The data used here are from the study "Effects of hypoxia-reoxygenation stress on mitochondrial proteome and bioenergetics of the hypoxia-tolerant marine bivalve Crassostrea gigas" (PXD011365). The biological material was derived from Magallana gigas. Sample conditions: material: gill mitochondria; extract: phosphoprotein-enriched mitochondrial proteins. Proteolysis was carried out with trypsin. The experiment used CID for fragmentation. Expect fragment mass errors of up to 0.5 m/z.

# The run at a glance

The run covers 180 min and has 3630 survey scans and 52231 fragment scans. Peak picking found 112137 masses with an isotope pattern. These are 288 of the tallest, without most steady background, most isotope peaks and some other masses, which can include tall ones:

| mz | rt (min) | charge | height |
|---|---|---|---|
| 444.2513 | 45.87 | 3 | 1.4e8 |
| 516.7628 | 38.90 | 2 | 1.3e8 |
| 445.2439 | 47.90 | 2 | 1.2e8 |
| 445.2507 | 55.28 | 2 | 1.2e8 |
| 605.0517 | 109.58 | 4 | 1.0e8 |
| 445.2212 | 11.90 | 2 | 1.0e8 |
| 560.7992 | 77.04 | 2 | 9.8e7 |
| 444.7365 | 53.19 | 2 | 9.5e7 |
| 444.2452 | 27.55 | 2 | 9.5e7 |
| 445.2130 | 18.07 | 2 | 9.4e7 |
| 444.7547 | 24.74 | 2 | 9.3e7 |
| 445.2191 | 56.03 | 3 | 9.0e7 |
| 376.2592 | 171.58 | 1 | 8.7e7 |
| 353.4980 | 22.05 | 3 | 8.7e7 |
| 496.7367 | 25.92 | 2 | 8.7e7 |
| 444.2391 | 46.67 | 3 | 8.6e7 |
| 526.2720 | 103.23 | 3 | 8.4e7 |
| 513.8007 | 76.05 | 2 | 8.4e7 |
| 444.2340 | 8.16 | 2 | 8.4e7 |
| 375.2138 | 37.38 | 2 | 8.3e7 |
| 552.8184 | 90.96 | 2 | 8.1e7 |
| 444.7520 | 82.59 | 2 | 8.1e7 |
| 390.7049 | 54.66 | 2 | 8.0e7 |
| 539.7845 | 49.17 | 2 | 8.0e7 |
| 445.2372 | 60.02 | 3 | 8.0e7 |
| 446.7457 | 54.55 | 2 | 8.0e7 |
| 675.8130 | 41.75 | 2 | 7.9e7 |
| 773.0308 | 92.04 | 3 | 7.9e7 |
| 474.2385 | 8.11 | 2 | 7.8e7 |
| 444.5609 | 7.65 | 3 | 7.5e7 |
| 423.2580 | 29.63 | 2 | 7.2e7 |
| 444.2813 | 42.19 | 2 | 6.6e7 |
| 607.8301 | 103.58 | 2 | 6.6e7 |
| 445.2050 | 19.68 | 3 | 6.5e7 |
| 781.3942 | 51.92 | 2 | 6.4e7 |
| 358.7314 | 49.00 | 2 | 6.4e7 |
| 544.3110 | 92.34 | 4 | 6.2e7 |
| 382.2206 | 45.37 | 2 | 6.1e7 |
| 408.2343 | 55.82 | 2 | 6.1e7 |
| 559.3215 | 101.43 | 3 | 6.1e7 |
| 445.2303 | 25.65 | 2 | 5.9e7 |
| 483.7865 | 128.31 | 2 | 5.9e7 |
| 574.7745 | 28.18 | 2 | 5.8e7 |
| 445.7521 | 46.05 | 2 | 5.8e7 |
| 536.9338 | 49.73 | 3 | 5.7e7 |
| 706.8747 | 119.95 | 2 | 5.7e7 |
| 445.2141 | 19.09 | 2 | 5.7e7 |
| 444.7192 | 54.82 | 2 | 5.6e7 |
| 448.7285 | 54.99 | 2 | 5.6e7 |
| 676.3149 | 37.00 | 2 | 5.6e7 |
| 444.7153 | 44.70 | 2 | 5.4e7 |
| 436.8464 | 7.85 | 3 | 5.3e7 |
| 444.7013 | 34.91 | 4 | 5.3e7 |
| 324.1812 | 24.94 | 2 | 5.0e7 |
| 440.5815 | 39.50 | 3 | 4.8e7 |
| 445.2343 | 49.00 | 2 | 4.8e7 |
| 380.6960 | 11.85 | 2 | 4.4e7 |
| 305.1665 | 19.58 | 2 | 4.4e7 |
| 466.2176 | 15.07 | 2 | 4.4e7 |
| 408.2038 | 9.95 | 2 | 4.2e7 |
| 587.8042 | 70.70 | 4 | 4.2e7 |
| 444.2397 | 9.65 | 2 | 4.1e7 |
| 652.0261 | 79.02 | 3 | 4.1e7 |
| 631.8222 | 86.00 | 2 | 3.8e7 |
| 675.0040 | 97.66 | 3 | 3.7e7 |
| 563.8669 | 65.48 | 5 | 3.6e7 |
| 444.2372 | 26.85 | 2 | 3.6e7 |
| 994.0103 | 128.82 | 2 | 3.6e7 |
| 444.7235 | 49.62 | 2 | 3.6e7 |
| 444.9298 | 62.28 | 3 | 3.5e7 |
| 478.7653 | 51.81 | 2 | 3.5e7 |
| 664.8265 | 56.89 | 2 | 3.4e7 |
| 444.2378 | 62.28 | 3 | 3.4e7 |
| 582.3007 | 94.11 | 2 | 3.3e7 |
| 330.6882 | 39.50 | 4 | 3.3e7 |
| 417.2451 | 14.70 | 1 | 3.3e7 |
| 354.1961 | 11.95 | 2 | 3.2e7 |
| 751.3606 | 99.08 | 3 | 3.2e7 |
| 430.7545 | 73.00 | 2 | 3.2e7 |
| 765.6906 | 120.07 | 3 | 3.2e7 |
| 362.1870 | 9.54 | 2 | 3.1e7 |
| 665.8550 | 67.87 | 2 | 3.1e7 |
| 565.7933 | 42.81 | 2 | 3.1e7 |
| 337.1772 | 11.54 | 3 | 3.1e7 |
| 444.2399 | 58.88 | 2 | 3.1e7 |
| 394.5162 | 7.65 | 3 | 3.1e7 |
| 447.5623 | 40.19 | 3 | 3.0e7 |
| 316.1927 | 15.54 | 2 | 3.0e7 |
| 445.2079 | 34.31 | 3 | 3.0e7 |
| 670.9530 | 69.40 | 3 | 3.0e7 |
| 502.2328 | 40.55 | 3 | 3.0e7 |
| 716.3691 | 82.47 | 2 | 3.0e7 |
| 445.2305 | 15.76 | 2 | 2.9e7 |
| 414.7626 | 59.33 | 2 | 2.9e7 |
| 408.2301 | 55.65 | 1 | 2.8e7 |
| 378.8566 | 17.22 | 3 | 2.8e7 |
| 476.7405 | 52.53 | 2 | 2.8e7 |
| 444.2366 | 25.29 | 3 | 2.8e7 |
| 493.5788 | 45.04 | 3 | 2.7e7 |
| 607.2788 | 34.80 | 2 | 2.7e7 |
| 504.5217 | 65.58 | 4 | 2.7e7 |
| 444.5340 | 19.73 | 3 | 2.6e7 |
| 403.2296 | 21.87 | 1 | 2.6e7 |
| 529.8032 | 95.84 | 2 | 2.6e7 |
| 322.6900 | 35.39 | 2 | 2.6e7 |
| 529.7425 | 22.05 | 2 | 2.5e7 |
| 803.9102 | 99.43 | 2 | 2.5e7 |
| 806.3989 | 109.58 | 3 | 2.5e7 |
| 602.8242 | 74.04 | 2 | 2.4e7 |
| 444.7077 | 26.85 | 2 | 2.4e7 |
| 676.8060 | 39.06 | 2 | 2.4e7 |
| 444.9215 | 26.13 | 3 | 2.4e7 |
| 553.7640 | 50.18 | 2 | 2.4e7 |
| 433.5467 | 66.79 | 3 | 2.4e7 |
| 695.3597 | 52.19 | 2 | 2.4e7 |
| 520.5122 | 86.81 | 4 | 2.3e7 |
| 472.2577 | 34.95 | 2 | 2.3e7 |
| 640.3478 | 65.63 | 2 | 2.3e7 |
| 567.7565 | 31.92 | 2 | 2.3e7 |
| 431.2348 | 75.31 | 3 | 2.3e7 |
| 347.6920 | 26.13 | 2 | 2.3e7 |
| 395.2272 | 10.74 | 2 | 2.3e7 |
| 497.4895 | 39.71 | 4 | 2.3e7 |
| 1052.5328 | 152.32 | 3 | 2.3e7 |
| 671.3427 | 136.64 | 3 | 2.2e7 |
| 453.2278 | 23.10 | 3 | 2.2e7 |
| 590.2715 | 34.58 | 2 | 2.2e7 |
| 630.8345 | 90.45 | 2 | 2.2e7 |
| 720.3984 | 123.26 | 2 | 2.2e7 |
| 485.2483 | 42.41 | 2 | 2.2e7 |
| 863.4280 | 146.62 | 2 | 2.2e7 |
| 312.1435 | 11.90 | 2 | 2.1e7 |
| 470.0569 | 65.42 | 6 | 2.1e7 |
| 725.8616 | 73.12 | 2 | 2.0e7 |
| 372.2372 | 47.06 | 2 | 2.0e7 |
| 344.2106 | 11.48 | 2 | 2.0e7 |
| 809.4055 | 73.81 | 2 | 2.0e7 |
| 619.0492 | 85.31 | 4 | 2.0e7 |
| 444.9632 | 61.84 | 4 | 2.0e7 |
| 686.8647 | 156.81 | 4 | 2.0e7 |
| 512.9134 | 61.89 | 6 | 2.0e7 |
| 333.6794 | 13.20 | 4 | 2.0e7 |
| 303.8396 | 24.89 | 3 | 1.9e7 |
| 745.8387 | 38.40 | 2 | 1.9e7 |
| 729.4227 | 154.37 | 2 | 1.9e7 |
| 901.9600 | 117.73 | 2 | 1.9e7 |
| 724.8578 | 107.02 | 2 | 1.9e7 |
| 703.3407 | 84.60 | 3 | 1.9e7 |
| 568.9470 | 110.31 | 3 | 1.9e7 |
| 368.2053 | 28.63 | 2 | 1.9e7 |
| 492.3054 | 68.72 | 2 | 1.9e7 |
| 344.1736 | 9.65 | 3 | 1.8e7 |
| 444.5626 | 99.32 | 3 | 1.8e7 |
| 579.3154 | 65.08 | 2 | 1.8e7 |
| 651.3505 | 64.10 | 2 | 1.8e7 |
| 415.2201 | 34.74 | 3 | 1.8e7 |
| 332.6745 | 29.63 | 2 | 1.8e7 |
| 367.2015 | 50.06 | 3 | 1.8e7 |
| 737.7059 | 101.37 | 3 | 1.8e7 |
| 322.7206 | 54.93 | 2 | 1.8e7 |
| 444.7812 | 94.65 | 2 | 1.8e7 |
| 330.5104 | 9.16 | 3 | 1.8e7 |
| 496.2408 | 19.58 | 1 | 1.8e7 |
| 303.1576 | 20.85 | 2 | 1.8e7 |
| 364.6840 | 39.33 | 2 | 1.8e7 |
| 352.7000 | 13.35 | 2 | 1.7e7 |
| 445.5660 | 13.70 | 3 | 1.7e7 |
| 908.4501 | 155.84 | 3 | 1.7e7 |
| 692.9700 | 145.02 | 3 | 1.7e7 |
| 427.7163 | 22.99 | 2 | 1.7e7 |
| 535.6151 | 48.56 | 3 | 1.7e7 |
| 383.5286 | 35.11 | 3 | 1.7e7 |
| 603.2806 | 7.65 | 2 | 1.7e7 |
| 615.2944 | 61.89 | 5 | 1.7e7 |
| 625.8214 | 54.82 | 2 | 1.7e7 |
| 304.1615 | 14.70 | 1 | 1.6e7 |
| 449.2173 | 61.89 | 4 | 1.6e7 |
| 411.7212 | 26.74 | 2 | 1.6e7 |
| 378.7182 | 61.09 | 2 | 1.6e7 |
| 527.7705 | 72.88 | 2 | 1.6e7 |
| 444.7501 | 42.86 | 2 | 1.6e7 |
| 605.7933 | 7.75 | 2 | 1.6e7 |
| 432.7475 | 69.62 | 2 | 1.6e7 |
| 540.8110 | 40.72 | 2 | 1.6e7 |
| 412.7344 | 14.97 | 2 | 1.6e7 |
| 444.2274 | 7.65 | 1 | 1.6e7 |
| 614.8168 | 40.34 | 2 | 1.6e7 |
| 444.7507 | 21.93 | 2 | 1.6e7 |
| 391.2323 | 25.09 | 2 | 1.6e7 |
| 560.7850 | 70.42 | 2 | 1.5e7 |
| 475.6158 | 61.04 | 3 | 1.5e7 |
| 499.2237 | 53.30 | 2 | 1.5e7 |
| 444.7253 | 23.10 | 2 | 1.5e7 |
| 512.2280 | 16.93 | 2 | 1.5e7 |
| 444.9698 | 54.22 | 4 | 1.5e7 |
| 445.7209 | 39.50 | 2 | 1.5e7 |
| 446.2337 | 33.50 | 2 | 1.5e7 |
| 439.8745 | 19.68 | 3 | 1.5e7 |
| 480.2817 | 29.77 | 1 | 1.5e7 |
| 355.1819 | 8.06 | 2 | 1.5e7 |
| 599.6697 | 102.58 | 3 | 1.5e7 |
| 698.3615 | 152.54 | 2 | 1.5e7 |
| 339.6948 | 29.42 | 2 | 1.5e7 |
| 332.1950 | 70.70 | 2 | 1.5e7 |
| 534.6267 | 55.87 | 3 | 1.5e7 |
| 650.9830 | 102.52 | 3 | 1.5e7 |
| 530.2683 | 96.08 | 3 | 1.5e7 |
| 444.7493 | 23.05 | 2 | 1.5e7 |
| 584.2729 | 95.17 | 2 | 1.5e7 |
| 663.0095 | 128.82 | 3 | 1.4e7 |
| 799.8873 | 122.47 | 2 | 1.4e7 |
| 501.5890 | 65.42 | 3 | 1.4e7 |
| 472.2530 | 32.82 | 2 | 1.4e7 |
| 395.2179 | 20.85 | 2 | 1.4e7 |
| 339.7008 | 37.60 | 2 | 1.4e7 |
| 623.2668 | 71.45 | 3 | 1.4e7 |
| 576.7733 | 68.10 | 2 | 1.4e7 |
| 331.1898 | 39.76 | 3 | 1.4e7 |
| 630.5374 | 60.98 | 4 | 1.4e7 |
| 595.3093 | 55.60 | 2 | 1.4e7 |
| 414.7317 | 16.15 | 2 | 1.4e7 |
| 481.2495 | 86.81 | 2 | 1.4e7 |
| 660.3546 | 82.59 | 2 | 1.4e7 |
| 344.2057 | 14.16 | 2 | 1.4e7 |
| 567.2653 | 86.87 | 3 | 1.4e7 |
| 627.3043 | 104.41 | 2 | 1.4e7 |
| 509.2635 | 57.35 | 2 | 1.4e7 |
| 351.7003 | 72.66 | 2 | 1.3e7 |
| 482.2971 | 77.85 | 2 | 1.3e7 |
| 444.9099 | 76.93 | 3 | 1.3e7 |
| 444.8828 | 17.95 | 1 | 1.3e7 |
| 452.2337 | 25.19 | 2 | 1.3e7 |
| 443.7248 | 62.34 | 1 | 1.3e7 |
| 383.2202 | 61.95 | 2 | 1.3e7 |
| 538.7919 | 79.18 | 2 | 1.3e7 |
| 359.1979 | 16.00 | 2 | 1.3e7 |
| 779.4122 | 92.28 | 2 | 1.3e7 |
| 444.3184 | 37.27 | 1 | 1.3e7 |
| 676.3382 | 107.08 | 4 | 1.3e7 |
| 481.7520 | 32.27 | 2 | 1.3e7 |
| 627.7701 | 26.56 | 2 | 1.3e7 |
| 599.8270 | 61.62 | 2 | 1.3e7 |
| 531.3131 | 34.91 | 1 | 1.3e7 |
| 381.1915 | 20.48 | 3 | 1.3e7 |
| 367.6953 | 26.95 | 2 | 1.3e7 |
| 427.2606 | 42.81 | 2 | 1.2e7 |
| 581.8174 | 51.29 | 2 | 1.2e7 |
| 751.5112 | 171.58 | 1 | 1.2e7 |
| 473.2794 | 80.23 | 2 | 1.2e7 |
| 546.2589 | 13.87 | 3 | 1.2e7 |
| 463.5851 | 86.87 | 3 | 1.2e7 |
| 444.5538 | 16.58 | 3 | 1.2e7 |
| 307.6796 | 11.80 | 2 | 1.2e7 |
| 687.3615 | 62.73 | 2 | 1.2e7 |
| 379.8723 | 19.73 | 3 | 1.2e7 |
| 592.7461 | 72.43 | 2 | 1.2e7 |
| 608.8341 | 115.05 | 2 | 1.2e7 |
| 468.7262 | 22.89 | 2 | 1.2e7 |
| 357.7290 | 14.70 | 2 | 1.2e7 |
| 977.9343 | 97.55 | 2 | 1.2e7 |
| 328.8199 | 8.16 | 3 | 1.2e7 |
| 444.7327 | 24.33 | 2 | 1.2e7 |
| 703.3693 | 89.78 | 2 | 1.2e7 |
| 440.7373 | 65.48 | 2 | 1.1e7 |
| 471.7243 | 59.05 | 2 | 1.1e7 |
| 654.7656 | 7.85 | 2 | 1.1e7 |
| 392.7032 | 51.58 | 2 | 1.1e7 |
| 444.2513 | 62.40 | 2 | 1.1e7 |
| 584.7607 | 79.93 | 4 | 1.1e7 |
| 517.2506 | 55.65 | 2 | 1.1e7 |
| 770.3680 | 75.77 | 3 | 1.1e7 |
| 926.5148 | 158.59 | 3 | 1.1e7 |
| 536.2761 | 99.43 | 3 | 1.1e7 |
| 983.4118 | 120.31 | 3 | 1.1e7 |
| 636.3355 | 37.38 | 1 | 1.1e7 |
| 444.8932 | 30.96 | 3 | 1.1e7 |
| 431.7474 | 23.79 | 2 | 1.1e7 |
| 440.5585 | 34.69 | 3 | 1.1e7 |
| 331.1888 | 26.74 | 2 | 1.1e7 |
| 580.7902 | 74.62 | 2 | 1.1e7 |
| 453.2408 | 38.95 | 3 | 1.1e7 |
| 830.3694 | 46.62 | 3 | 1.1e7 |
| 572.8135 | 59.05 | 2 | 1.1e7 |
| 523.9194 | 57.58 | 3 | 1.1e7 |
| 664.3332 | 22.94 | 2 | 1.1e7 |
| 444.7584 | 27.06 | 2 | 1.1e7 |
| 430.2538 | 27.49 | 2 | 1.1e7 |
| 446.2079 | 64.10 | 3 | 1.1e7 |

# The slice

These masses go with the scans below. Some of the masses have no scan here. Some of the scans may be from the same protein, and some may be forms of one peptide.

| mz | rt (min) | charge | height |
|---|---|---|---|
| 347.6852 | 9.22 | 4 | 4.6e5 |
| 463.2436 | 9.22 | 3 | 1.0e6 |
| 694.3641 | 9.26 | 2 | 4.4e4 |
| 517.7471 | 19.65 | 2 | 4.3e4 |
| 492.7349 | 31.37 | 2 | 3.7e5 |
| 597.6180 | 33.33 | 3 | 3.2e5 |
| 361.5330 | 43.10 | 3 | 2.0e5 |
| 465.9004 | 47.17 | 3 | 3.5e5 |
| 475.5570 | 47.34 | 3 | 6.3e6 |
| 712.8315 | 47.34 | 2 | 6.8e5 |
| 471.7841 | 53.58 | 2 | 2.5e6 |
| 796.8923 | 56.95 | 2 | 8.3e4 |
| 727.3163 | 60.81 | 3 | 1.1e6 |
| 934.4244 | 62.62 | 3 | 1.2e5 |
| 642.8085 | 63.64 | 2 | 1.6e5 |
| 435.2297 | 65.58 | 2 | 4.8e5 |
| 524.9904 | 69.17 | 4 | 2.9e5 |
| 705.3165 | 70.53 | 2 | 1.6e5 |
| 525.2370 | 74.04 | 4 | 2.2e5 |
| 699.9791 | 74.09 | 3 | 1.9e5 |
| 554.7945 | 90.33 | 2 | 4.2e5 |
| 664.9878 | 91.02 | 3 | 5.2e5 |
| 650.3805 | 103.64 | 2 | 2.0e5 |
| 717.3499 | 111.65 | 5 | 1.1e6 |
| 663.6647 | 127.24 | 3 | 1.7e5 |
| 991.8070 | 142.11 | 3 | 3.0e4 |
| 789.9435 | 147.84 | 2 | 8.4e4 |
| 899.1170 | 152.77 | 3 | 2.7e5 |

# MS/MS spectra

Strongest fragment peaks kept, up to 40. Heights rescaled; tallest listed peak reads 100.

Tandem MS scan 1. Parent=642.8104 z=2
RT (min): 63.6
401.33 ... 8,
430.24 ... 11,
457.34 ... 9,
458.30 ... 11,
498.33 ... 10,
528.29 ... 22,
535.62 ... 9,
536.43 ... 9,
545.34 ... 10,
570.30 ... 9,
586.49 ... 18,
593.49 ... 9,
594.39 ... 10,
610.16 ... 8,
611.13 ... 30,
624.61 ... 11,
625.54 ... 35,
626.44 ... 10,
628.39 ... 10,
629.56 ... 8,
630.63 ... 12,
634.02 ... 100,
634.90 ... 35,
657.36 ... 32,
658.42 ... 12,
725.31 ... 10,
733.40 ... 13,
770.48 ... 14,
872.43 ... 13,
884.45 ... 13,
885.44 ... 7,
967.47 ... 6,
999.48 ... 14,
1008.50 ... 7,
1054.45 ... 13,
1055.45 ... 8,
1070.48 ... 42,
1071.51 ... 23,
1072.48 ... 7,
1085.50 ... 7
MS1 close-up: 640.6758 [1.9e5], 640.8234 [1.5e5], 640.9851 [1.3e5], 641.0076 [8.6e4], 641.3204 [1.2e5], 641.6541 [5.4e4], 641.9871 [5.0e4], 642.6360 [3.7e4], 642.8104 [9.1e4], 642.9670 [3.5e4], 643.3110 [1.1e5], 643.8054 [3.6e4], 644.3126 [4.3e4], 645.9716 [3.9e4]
Plausible peptides:
* ITADNLEAM(+15.99)YK (confidence 0.99)
Peak identities: 401.33 b4; 457.34 y3; 498.33 b5-17; 528.29 y4; 586.49 y10(2+); 628.39 b6; 634.02 precursor-18(2+); 657.36 y5; 658.42 y5 13C; 770.48 y6; 884.45 y7; 885.44 y7 13C; 999.48 y8; 1070.48 y9; 1071.51 y9 13C

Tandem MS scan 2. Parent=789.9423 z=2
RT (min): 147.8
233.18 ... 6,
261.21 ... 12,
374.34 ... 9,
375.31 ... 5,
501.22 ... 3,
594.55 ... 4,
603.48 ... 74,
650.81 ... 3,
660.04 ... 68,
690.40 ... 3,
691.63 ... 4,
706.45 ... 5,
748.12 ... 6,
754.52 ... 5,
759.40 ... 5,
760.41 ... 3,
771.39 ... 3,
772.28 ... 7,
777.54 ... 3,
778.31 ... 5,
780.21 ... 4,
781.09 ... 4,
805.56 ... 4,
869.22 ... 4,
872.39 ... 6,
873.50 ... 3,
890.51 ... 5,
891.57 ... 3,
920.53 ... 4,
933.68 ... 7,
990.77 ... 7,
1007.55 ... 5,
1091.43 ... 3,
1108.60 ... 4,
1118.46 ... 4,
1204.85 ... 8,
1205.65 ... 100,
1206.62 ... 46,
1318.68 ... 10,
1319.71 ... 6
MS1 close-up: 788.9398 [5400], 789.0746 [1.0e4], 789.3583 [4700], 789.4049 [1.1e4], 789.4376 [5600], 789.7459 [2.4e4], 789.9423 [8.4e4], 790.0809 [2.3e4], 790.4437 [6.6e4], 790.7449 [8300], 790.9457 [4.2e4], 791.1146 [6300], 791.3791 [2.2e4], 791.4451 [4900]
Plausible peptides:
* FLLPTSDVFAIVEK (confidence 0.99)
Peak identities: 233.18 a2; 261.21 b2; 374.34 b3; 375.31 y3; 603.48 y11(2+); 660.04 y12(2+); 706.45 y6; 805.56 y7; 873.50 b8; 920.53 y8; 1007.55 y9; 1108.60 y10; 1204.85 b11; 1205.65 y11; 1206.62 y11 13C; 1318.68 y12; 1319.71 y12 13C

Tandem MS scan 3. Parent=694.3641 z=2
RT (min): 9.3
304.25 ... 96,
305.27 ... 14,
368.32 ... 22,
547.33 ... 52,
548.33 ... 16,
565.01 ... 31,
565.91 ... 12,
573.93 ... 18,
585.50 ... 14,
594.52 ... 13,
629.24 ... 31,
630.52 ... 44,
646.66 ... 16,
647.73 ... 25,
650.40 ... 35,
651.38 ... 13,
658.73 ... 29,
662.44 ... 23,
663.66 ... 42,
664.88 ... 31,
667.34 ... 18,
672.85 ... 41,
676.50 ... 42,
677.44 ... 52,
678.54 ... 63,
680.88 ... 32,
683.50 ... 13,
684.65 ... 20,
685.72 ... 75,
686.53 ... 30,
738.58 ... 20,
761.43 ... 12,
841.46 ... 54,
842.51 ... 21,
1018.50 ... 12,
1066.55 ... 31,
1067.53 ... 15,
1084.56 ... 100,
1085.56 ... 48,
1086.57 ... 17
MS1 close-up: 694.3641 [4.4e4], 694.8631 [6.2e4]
Plausible peptides:
* KIQQEVDKDER (confidence 0.99)
Peak identities: 304.25 y2; 547.33 y4; 548.33 y4 13C; 573.93 y9(2+); 630.52 y10(2+); 662.44 y5; 685.72 precursor-18(2+); 761.43 y6; 841.46 b7; 842.51 b7 13C; 1018.50 y8; 1066.55 b9-18; 1084.56 b9; 1085.56 b9 13C

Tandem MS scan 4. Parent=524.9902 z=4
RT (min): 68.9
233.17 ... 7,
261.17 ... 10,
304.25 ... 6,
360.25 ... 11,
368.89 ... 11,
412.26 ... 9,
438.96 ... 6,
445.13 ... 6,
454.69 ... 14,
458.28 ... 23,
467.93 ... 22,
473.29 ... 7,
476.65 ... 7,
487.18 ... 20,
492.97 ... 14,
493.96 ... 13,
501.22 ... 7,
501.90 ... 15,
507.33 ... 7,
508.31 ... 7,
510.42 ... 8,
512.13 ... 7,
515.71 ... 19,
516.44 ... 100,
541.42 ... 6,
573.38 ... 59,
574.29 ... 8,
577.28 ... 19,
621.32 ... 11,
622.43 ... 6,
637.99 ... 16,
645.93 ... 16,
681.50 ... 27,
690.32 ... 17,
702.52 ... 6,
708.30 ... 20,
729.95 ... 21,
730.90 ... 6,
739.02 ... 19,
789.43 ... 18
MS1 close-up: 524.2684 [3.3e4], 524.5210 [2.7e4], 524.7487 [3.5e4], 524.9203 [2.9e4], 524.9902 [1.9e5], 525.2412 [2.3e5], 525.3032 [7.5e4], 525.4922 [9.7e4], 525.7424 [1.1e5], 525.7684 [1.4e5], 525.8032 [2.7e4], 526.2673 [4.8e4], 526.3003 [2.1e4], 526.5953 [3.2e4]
Plausible peptides:
* RFPGYDSENGEFSAEVHR (confidence 0.90)
Peak identities: 304.25 b2; 368.89 b6(2+); 412.26 b7(2+); 454.69 y12(3+); 458.28 b4; 476.65 b8(2+); 492.97 y13(3+); 507.33 y9-18(2+); 516.44 y9(2+); 573.38 y10(2+); 621.32 b5; 637.99 y11(2+); 681.50 y12(2+); 708.30 a6; 729.95 y13-18(2+); 739.02 y13(2+)

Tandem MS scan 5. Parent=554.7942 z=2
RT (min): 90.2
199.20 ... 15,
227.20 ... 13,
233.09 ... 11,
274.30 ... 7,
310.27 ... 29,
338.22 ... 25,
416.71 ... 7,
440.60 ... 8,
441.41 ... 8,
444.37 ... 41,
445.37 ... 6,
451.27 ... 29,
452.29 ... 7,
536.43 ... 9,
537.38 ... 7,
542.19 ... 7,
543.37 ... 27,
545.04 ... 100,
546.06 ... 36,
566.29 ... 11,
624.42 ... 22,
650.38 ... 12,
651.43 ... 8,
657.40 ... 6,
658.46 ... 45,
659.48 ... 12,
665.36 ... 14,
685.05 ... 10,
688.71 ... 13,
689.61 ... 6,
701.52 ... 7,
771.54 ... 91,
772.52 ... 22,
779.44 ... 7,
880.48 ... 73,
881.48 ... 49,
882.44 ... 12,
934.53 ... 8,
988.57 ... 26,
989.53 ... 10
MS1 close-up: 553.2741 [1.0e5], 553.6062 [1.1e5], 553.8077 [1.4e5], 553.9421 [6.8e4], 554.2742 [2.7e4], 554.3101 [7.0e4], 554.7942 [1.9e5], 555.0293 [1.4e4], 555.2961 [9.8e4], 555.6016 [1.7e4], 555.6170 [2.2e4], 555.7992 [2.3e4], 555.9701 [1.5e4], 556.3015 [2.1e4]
Plausible peptides:
* C(+71.04)YLDVGLVR (confidence 0.70)
* something unlisted (confidence 0.30)
Peak identities: 274.30 y2; 310.27 a2; 338.22 b2; 444.37 y4; 445.37 y4 13C; 451.27 b3; 452.29 b3 13C; 543.37 y5; 566.29 b4; 658.46 y6; 659.48 y6 13C; 665.36 b5; 771.54 y7; 772.52 y7 13C

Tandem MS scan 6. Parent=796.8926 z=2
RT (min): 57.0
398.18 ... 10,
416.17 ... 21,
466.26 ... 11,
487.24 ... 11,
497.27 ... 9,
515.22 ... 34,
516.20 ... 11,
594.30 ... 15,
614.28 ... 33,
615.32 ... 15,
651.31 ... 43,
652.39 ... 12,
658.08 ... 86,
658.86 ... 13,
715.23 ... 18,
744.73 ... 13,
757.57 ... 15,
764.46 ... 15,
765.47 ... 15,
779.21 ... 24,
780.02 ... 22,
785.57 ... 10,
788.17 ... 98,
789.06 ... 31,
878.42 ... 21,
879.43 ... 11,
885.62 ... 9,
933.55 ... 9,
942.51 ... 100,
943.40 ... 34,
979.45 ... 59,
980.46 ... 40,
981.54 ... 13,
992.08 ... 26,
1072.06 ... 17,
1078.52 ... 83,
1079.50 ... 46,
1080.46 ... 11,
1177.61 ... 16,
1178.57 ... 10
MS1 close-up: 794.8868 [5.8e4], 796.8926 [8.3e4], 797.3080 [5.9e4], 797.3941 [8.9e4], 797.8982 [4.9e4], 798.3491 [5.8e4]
Plausible peptides:
* DLEEGNGNPHQVKR (confidence 0.50)
* something unlisted (confidence 0.50)
Peak identities: 487.24 b4; 658.08 b6; 715.23 b7; 764.46 y6; 788.17 precursor-18(2+); 878.42 y7; 879.43 y7 13C

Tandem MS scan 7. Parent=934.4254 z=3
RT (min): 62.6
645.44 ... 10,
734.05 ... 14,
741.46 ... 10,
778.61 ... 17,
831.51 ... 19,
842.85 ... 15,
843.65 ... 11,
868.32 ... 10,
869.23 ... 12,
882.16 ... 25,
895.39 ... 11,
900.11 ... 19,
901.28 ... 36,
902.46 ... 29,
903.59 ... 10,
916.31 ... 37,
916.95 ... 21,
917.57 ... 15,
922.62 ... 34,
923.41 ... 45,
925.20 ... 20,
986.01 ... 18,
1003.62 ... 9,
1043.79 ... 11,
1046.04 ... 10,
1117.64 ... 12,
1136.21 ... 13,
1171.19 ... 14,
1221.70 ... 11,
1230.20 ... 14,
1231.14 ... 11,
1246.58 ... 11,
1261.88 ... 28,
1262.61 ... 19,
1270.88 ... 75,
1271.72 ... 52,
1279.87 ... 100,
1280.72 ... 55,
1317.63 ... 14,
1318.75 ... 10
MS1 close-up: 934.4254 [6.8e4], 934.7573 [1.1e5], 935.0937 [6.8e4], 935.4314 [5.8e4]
Plausible peptides:
* EIASDKDPDPDDSVAENTADANSTVPK (confidence 0.90)
Peak identities: 645.44 y6; 734.05 b14-18(2+); 778.61 b15(2+); 831.51 y8; 842.85 b16(2+); 900.11 b17(2+); 916.31 y18(2+); 986.01 b19(2+); 1003.62 y10; 1043.79 b20(2+); 1117.64 y11; 1136.21 b22(2+); 1230.20 b24(2+); 1246.58 y12; 1279.87 b25(2+) or y25(2+); 1317.63 y13; 1318.75 y13 13C

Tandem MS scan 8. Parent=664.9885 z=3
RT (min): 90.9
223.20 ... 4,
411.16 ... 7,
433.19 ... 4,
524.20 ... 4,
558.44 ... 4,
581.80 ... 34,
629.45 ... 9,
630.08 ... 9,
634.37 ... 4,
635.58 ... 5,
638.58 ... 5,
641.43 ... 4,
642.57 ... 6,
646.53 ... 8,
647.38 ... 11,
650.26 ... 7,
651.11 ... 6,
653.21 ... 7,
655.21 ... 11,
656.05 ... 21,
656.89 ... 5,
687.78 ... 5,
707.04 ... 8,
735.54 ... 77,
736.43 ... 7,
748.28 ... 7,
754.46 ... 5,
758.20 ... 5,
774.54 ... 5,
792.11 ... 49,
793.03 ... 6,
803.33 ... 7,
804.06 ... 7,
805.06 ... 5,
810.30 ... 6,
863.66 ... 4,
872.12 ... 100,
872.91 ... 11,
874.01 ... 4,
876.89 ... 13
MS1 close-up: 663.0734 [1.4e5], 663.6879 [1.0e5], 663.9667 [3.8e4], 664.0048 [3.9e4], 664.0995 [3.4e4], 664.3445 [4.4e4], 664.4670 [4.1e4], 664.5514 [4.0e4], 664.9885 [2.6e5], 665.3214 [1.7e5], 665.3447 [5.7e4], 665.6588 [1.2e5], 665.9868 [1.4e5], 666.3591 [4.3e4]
Plausible peptides:
* SYC(+57.02)LGLQNADHEIMLTK (confidence 0.90)
Peak identities: 223.20 a2; 411.16 b3; 524.20 b4; 581.80 y15(3+); 630.08 b11(2+) or y16-18(3+); 650.26 y11(2+); 707.04 y12(2+); 735.54 y13(2+); 792.11 y14(2+); 872.12 y15(2+)

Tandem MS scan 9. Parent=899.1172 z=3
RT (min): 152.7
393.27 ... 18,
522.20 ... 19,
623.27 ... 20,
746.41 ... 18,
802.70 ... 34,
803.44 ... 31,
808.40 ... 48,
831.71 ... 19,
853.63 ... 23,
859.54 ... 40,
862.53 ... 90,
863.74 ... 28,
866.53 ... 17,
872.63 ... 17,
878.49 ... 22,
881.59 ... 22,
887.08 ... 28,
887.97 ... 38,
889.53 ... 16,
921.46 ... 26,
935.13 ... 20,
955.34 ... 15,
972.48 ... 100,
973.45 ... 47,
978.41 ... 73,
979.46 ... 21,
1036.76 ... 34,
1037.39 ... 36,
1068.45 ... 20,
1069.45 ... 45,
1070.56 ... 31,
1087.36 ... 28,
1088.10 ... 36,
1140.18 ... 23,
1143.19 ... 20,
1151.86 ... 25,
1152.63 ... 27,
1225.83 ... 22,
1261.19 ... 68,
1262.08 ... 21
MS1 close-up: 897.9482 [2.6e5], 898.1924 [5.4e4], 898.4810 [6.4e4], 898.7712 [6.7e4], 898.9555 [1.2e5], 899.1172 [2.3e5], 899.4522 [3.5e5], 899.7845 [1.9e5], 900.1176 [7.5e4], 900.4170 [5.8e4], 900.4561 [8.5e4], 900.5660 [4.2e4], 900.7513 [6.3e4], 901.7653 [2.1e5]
Plausible peptides:
* DLGLFGQQIPEEYGGLGLNATEFAR (confidence 0.90)
Peak identities: 393.27 y3; 522.20 y4; 623.27 y5; 802.70 b15(2+); 808.40 y7; 853.63 y16-18(2+); 859.54 b16(2+) or b8; 862.53 y16(2+); 887.97 b17(2+); 921.46 y8; 955.34 b9-17; 972.48 b9; 973.45 b9 13C; 978.41 y9; 979.46 y9 13C; 1037.39 b20(2+); 1069.45 b10; 1070.56 b10 13C; 1087.36 b21(2+); 1140.18 y21-18(2+); 1143.19 b22-18(2+); 1151.86 b22(2+); 1225.83 b23(2+) or y23-17(2+); 1261.19 b24(2+)

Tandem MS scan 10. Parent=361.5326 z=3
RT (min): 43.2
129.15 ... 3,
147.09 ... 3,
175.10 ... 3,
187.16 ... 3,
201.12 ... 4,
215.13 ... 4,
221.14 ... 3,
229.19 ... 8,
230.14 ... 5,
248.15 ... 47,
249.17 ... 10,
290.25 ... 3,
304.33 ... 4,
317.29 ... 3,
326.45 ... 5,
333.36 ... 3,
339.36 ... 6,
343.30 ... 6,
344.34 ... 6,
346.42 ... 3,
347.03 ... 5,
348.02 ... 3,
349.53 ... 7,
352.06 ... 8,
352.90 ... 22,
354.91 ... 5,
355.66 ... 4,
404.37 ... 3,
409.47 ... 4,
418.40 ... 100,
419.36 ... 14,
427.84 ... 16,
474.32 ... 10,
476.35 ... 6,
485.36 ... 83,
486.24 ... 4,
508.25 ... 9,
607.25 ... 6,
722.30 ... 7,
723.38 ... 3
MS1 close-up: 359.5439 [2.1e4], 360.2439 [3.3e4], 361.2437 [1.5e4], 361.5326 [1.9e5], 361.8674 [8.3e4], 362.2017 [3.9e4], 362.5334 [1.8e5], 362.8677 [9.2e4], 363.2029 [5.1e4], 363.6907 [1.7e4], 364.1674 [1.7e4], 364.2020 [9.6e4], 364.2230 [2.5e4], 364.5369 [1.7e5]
Plausible peptides:
* IDQHLIDTK (confidence 0.99)
Peak identities: 129.15 y1-18; 147.09 y1; 201.12 a2; 229.19 b2; 248.15 y2; 304.33 b5(2+); 418.40 b7(2+); 427.84 y7(2+); 485.36 y8(2+); 607.25 b5

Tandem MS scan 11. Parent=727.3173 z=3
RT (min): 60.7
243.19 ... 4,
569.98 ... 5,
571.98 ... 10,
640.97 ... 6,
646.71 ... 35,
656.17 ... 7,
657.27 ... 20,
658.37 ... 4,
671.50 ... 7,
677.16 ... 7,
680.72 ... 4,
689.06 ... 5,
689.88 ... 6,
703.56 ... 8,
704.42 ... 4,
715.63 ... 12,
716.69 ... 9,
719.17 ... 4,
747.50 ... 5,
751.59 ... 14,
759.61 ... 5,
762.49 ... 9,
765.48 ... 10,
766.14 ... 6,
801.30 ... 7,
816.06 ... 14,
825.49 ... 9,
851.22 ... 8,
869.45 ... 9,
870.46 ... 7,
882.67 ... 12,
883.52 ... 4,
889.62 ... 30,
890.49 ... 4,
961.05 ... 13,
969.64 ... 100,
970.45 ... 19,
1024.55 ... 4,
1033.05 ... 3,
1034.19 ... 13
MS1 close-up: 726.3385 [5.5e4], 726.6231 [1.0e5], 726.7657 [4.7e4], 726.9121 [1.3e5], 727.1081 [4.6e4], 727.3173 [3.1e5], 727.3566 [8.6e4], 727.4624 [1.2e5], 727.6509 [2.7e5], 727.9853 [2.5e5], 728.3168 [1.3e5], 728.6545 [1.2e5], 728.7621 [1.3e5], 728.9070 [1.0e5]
Plausible peptides:
* IEC(+57.02)FEC(+57.02)NSRDPDPNIADK (confidence 0.99)
Peak identities: 243.19 b2; 646.71 y16(3+); 656.17 b10(2+); 657.27 y6; 658.37 y6 13C; 671.50 y12(2+); 689.88 y17(3+); 751.59 y13(2+); 762.49 b12(2+); 816.06 y14(2+); 869.45 y8; 870.46 y8 13C; 889.62 y15(2+); 969.64 y16(2+); 1034.19 y17(2+)

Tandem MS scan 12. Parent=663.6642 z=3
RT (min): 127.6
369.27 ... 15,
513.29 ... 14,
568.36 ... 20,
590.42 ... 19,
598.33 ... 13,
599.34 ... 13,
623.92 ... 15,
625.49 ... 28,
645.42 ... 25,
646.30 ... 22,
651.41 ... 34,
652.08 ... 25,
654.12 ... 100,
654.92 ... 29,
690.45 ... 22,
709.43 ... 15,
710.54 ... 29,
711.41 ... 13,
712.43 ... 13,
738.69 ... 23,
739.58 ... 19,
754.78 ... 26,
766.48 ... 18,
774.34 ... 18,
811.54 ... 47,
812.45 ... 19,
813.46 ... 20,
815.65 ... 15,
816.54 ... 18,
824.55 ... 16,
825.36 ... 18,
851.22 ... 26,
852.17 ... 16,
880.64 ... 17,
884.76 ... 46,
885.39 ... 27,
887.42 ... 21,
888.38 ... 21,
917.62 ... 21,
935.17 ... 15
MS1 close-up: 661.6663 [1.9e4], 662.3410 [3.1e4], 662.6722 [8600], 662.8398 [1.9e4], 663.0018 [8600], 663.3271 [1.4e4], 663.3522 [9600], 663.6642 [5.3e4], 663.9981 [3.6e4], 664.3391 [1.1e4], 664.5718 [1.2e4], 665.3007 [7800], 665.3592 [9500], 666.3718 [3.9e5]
Plausible peptides:
* FAGASAGAMTASLLAVGYDSK picked at isotope +1 (confidence 0.60)
* something unlisted (confidence 0.40)
Peak identities: 625.49 b14(2+); 710.54 b16(2+); 811.54 b18-18(2+); 885.39 y19(2+)

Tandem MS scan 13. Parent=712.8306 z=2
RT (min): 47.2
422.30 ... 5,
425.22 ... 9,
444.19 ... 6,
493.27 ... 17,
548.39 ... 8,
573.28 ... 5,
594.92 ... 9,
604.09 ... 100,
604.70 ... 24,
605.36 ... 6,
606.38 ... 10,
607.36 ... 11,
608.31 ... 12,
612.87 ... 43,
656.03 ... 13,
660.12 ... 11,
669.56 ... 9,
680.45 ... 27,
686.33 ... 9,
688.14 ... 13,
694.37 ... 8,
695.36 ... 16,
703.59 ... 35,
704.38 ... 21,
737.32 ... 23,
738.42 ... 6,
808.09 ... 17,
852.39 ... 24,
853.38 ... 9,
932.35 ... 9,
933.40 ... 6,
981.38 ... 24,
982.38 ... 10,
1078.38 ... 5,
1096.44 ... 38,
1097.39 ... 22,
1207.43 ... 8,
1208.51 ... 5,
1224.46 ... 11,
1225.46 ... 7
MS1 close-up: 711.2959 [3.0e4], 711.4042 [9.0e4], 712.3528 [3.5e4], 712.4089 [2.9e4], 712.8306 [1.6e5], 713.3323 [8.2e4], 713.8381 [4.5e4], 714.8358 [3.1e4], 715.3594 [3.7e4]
Plausible peptides:
* SLQDEDEDAFKK (confidence 0.99)
Peak identities: 422.30 y3; 444.19 b4; 493.27 y4; 573.28 b5; 608.31 y5; 612.87 y10(2+); 669.56 y11(2+); 688.14 b6; 703.59 precursor-18(2+); 737.32 y6; 738.42 y6 13C; 852.39 y7; 853.38 y7 13C; 932.35 b8; 933.40 b8 13C; 981.38 y8; 982.38 y8 13C; 1078.38 y9-18; 1096.44 y9; 1097.39 y9 13C; 1207.43 y10-17; 1208.51 y10-17 13C; 1224.46 y10; 1225.46 y10 13C

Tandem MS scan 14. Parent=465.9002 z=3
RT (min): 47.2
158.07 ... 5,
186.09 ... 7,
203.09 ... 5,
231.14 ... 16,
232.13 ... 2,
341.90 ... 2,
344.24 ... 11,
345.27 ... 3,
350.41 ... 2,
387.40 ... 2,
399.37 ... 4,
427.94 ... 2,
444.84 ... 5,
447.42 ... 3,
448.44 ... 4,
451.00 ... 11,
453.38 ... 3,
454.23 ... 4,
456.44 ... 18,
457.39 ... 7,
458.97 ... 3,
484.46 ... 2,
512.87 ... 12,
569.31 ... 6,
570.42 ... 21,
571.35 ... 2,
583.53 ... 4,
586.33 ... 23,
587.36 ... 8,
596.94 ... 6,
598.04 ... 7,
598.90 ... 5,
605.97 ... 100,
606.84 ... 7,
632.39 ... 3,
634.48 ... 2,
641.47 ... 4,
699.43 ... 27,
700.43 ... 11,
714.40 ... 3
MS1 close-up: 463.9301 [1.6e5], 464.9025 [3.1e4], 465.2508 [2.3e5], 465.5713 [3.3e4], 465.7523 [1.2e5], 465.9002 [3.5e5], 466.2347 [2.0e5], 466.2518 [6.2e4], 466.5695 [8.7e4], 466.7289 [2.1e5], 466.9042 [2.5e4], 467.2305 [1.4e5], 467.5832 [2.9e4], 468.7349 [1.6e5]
Plausible peptides:
* (+57.02)-GAADGGLDIPHSTK (confidence 0.80)
* something unlisted (confidence 0.20)
Peak identities: 158.07 a2; 186.09 b2; 231.14 y2-17; 344.24 a4; 399.37 y7(2+); 484.46 y9(2+); 512.87 y10(2+); 569.31 y5; 570.42 y11(2+); 605.97 y12(2+); 641.47 y13(2+); 714.40 b8

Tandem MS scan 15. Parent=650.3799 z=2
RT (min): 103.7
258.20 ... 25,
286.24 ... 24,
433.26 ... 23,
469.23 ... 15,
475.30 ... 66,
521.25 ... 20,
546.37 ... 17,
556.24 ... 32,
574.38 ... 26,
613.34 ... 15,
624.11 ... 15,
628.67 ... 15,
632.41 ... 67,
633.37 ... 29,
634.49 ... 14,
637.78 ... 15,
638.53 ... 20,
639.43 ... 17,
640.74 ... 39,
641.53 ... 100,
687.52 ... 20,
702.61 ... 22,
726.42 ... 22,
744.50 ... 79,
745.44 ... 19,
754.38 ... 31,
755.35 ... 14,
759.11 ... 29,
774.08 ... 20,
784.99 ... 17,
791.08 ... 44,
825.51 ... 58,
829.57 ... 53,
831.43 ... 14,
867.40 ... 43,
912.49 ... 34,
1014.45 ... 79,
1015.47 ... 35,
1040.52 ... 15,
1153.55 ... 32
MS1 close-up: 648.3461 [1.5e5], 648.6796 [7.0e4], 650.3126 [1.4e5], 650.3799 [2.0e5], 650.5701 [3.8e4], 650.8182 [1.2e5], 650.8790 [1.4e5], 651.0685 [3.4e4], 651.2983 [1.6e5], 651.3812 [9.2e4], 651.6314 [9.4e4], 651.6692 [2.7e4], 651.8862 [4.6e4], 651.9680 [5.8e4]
Plausible peptides:
* ALEELGLVSQIK (confidence 0.99)
Peak identities: 286.24 a3; 475.30 y4; 556.24 b5; 574.38 y5; 613.34 b6; 641.53 precursor-18(2+); 687.52 y6; 726.42 b7; 744.50 y7; 745.44 y7 13C; 825.51 b8; 912.49 b9; 1040.52 b10; 1153.55 b11

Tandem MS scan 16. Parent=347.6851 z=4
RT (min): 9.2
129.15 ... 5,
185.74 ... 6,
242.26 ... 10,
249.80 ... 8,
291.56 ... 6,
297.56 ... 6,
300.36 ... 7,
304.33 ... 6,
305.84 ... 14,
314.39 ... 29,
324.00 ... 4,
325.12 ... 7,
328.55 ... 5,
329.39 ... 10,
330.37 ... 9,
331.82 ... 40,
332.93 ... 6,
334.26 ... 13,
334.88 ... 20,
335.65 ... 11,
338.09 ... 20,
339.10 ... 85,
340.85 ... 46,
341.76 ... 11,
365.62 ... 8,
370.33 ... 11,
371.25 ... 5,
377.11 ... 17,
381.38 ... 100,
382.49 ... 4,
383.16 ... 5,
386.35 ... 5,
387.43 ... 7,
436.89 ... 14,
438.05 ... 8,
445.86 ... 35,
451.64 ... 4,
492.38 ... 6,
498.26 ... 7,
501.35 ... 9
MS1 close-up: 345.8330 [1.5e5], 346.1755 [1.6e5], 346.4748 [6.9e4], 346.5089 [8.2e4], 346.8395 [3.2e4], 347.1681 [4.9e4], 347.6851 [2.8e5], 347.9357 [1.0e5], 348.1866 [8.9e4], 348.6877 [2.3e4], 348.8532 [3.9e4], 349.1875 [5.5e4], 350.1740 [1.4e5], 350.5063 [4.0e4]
Plausible peptides:
* KIQQEVDKDER (confidence 0.98)
Peak identities: 242.26 b2; 249.80 b4(2+); 304.33 y2; 314.39 b5(2+); 331.82 y5(2+); 370.33 b3; 381.38 y6(2+); 436.89 y7-18(2+); 445.86 y7(2+); 498.26 b4

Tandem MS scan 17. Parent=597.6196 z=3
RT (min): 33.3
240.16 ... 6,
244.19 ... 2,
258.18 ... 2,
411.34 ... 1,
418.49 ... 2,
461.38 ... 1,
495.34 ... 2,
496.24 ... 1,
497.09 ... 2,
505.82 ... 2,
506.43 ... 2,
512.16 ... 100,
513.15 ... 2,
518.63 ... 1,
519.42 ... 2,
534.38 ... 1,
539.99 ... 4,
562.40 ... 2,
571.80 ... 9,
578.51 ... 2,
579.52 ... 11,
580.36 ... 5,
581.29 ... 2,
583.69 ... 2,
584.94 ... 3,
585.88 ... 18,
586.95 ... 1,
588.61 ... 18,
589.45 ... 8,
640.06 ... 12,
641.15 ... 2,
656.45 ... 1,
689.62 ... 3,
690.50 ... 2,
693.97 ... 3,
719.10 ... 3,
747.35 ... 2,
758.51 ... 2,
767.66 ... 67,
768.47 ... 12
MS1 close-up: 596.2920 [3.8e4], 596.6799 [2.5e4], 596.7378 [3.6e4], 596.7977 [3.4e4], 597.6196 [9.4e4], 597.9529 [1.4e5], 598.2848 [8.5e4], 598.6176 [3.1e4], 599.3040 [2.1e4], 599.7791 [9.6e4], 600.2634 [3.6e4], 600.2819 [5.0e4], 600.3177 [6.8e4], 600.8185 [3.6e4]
Plausible peptides:
* EQPGTTVSEKEAEETR (confidence 0.99)
Peak identities: 240.16 b2-18; 512.16 y14(3+); 539.99 y9(2+); 584.94 b11-18(2+); 640.06 y11(2+); 693.97 b13(2+); 719.10 y13(2+); 767.66 y14(2+)

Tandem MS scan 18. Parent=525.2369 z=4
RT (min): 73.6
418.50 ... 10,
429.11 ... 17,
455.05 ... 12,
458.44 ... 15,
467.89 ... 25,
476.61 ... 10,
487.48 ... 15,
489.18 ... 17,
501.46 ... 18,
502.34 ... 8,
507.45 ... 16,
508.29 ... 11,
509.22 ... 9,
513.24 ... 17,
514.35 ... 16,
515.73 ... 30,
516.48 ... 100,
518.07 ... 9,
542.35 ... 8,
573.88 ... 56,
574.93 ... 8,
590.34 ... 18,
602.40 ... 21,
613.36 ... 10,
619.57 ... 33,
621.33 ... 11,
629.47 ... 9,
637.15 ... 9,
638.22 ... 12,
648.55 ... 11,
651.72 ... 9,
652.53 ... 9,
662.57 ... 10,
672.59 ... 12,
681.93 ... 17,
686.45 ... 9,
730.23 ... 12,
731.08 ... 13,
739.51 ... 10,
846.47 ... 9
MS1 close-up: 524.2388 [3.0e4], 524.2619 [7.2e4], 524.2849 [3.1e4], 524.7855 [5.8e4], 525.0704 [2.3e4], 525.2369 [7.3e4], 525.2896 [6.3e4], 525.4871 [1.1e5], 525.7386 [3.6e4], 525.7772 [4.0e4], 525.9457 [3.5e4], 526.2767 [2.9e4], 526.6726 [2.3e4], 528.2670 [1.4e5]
Relative to scan 4, the neutral mass is about 0.99 Da heavier. The peaks in common include that scan's b5, y9(2+), y11(2+), y12(2+) and y13(2+).
Plausible peptides:
* RFPGYDSEN(+0.98)GEFSAEVHR (confidence 0.65)
* something unlisted (confidence 0.35)
Peak identities: 516.48 y9(2+); 573.88 y10(2+); 621.33 b5; 638.22 y11(2+); 681.93 y12(2+); 739.51 y13(2+)

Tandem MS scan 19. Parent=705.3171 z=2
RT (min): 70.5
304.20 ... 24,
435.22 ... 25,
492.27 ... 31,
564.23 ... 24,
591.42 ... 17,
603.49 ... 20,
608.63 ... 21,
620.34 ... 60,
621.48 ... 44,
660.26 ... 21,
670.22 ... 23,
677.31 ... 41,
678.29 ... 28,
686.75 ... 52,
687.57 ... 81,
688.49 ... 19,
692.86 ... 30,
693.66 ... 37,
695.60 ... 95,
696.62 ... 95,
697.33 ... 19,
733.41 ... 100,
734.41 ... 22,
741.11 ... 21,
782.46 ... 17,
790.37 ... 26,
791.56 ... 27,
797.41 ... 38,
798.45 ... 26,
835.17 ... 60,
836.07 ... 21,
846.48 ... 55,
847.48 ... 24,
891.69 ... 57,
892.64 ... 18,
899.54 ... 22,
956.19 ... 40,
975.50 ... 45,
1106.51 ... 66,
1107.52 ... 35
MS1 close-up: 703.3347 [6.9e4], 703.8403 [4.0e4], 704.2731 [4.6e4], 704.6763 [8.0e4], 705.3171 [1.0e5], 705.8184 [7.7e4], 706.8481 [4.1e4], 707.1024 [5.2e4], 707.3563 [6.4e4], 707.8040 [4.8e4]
Plausible peptides:
* C(+71.04)EMEIIQDTEK (confidence 0.75)
* something unlisted (confidence 0.25)
Peak identities: 304.20 b2; 435.22 b3; 492.27 y4; 564.23 b4; 620.34 y5; 677.31 b5; 733.41 y6; 734.41 y6 13C; 790.37 b6; 846.48 y7; 847.48 y7 13C; 975.50 y8; 1106.51 y9; 1107.52 y9 13C

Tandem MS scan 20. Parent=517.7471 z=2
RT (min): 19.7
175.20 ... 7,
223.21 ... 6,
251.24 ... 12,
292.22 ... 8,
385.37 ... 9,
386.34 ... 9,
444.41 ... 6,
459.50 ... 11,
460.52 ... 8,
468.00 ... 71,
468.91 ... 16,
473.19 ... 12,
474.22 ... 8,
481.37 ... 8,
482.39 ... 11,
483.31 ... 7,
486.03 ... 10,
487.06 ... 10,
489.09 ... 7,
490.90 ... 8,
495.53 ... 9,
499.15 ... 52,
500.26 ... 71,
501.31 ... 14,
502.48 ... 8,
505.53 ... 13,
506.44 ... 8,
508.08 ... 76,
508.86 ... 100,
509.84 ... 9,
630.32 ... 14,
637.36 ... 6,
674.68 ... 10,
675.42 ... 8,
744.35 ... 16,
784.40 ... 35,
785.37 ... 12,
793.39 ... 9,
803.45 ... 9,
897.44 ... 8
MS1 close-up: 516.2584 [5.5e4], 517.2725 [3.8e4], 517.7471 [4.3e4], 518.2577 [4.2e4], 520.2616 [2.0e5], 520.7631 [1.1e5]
Plausible peptides: no confident match

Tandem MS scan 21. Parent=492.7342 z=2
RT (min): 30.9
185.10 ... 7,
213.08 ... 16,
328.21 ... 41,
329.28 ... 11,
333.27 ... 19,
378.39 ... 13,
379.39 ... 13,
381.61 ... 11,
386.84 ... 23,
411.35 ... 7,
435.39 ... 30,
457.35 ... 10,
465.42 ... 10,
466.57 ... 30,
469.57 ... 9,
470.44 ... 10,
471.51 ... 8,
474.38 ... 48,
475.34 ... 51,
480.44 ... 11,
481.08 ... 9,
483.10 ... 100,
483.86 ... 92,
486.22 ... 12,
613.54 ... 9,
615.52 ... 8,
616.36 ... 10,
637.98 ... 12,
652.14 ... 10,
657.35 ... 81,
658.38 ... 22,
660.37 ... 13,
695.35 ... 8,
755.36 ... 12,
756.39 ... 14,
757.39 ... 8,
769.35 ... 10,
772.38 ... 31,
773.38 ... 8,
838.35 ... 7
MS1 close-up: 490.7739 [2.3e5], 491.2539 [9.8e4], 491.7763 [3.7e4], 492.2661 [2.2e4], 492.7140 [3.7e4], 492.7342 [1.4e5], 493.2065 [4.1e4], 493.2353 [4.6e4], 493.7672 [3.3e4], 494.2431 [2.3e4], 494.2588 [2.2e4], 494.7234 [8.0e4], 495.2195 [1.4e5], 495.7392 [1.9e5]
Plausible peptides:
* DPDPNIADK (confidence 0.99)
Peak identities: 185.10 a2; 213.08 b2; 328.21 b3; 333.27 y3; 386.84 y7(2+); 435.39 y8(2+); 652.14 b6; 657.35 y6; 658.38 y6 13C; 755.36 y7-17; 772.38 y7; 773.38 y7 13C; 838.35 b8

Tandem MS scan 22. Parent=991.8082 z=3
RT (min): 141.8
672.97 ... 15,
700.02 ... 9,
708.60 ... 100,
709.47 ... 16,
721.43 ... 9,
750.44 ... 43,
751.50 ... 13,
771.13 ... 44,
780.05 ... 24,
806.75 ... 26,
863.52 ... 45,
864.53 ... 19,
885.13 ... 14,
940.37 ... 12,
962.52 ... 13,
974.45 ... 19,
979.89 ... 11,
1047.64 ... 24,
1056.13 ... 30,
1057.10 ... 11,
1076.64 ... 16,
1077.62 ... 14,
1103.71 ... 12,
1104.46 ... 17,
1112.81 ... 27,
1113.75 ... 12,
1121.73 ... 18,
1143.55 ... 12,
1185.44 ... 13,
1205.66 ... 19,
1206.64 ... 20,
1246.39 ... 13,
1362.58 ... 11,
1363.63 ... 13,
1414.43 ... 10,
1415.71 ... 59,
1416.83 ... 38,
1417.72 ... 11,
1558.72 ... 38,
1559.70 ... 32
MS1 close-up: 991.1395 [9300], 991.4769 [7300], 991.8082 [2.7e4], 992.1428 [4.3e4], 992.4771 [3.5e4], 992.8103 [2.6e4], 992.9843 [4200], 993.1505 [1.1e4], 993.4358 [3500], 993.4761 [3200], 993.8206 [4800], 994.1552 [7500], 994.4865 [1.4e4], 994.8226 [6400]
Plausible peptides:
* GSNTC(+57.02)EVHFDNTPVPLENVIGEVGGGFK (confidence 0.90)
Peak identities: 708.60 y14(2+); 750.44 y8; 751.50 y8 13C; 771.13 b14-18(2+); 780.05 b14(2+); 806.75 y16(2+); 863.52 y9; 864.53 y9 13C; 885.13 b16(2+); 962.52 y10; 1056.13 b19(2+); 1076.64 y11; 1077.62 y11 13C; 1103.71 b20-18(2+); 1112.81 b20(2+); 1205.66 y12; 1362.58 b12; 1414.43 b27(2+); 1558.72 b14; 1559.70 b14 13C

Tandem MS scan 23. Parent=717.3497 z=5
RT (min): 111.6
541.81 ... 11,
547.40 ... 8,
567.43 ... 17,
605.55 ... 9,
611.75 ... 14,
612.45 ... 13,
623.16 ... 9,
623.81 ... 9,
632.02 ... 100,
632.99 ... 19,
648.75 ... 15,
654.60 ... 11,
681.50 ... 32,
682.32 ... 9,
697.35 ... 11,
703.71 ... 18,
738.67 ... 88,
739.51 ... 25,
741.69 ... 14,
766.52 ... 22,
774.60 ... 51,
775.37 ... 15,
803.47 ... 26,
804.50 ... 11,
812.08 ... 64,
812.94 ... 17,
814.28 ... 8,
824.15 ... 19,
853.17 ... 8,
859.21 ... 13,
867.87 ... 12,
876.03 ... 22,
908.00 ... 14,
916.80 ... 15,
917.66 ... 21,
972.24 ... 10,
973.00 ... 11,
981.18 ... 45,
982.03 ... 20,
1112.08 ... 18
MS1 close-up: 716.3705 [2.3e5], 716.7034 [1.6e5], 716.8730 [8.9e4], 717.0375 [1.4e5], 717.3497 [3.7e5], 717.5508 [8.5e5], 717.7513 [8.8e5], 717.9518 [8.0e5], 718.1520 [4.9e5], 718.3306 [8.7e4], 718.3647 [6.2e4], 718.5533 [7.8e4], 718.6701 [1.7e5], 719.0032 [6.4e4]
Plausible peptides:
* LKLDDIYEGQKEVDGEQFNVEDVDEKPGAFR (confidence 0.90)
Peak identities: 547.40 y5; 567.43 y10(2+) or b5-18; 632.02 y11(2+); 681.50 y12(2+) or b6-17; 738.67 y13(2+); 766.52 b13(2+); 774.60 b20(3+); 812.08 y14(2+); 824.15 b14(2+); 876.03 y15(2+); 981.18 b17(2+)

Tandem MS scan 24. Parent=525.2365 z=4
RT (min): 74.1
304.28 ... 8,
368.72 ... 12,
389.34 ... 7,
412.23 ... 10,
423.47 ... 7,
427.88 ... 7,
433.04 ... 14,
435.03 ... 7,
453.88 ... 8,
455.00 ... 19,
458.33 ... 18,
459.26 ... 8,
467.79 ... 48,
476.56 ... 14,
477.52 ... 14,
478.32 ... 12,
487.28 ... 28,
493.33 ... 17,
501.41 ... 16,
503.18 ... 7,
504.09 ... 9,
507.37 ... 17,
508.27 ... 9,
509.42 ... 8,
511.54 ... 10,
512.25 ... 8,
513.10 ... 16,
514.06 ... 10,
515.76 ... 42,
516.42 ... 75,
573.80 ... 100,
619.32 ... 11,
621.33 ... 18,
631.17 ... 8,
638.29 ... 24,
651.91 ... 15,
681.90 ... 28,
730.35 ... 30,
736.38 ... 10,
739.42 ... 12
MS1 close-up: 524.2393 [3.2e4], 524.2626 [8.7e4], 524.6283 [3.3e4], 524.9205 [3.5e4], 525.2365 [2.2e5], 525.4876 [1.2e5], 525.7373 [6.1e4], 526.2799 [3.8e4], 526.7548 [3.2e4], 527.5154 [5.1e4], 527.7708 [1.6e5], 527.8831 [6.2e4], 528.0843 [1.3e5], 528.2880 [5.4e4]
Compared with scan 4, the neutral mass is about 0.99 Da heavier. Shared peaks include that scan's b5, b6(2+), b7(2+), y9(2+), y10(2+), y11(2+), y12(2+) and y13(2+).
Plausible peptides:
* RFPGYDSEN(+0.98)GEFSAEVHR (confidence 0.90)
Peak identities: 304.28 b2; 368.72 b6(2+); 412.23 b7(2+); 423.47 y7(2+); 458.33 b4; 516.42 y9(2+); 573.80 y10(2+); 621.33 b5; 638.29 y11(2+); 681.90 y12(2+); 736.38 b6; 739.42 y13(2+)

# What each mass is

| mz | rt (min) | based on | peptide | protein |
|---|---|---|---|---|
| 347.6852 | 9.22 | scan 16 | KIQQEVDKDER | Protein quiver (A0A8W8J7X5) |
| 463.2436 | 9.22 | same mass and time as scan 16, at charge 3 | KIQQEVDKDER | Protein quiver (A0A8W8J7X5) |
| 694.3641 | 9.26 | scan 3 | KIQQEVDKDER | Protein quiver (A0A8W8J7X5) |
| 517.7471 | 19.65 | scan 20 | no label | - |
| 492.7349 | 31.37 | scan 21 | DPDPNIADK | Protein quiver (A0A8W8J7X5) |
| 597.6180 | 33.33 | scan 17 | EQPGTTVSEKEAEETR | Acyl-CoA dehydrogenase family member 9, mitochondrial (A0A8W8LL99) |
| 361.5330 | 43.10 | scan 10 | IDQHLIDTK | CABIT domain-containing protein (A0A8W8IG18) |
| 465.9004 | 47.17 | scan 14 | (+57.02)-GAADGGLDIPHSTK (uncertain) | Large ribosomal subunit protein uL18 (K1RPF7), if the peptide is right |
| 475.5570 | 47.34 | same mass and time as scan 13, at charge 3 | SLQDEDEDAFKK | Large ribosomal subunit protein uL18 (K1RPF7) |
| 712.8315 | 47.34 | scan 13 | SLQDEDEDAFKK | Large ribosomal subunit protein uL18 (K1RPF7) |
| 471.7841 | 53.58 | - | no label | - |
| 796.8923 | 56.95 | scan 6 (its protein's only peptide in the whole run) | DLEEGNGNPHQVKR (uncertain) | Spermatogenesis-and oogenesis-specific basic helix-loop-helix-containing protein 2 (K1QEG9), if the peptide is right (rests on one peptide) |
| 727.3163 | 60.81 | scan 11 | IEC(+57.02)FEC(+57.02)NSRDPDPNIADK | Protein quiver (A0A8W8J7X5) |
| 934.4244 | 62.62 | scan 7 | EIASDKDPDPDDSVAENTADANSTVPK | OTU domain-containing protein (A0A8W8HUV6) |
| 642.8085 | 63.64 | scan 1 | ITADNLEAM(+15.99)YK | Large ribosomal subunit protein uL18 (K1RPF7) |
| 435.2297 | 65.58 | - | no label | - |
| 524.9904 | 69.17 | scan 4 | RFPGYDSENGEFSAEVHR | Large ribosomal subunit protein uL18 (K1RPF7) |
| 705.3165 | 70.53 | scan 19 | C(+71.04)EMEIIQDTEK (uncertain) | CABIT domain-containing protein (A0A8W8IG18), if the peptide is right |
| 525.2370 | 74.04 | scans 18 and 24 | RFPGYDSEN(+0.98)GEFSAEVHR | Large ribosomal subunit protein uL18 (K1RPF7) |
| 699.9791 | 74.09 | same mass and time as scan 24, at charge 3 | RFPGYDSEN(+0.98)GEFSAEVHR | Large ribosomal subunit protein uL18 (K1RPF7) |
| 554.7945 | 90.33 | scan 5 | C(+71.04)YLDVGLVR (uncertain) | Large ribosomal subunit protein uL18 (K1RPF7), if the peptide is right |
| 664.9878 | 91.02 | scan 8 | SYC(+57.02)LGLQNADHEIMLTK | Acyl-CoA dehydrogenase family member 9, mitochondrial (A0A8W8LL99) |
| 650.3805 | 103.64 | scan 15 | ALEELGLVSQIK | Uncharacterized protein (A0A8W8MDQ0) |
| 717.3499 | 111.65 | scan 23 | LKLDDIYEGQKEVDGEQFNVEDVDEKPGAFR | Large ribosomal subunit protein uL18 (K1RPF7) |
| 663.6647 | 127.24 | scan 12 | FAGASAGAMTASLLAVGYDSK picked at isotope +1 (uncertain) | Uncharacterized protein (A0A8W8MDQ0), if the peptide is right |
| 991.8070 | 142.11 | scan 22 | GSNTC(+57.02)EVHFDNTPVPLENVIGEVGGGFK | Acyl-CoA dehydrogenase family member 9, mitochondrial (A0A8W8LL99) |
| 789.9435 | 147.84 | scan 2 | FLLPTSDVFAIVEK | CABIT domain-containing protein (A0A8W8IG18) |
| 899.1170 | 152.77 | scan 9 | DLGLFGQQIPEEYGGLGLNATEFAR | Acyl-CoA dehydrogenase family member 9, mitochondrial (A0A8W8LL99) |

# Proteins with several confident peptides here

- Scans 1, 4, 13, 23 and 24: 4 peptides of Large ribosomal subunit protein uL18 (CGI_10027192, K1RPF7, Magallana gigas). These scans cover residues 122-152, 389-406, 420-431 and 441-451 of its 508 residues. Scans 5, 14 and 18 may belong here too.
- Scans 2 and 10: 2 peptides of CABIT domain-containing protein (A0A8W8IG18, Magallana gigas). These scans cover residues 98-111 and 210-218 of its 540 residues. Scan 19 may belong here too.
- Scans 3, 11, 16 and 21: 3 peptides of Protein quiver (A0A8W8J7X5, Magallana gigas). These scans cover residues 31-48 and 75-85 of its 147 residues.
- Scans 8, 9, 17 and 22: 4 peptides of Acyl-CoA dehydrogenase family member 9, mitochondrial (A0A8W8LL99, Magallana gigas). These scans cover residues 44-59, 134-158, 297-324 and 597-613 of its 665 residues.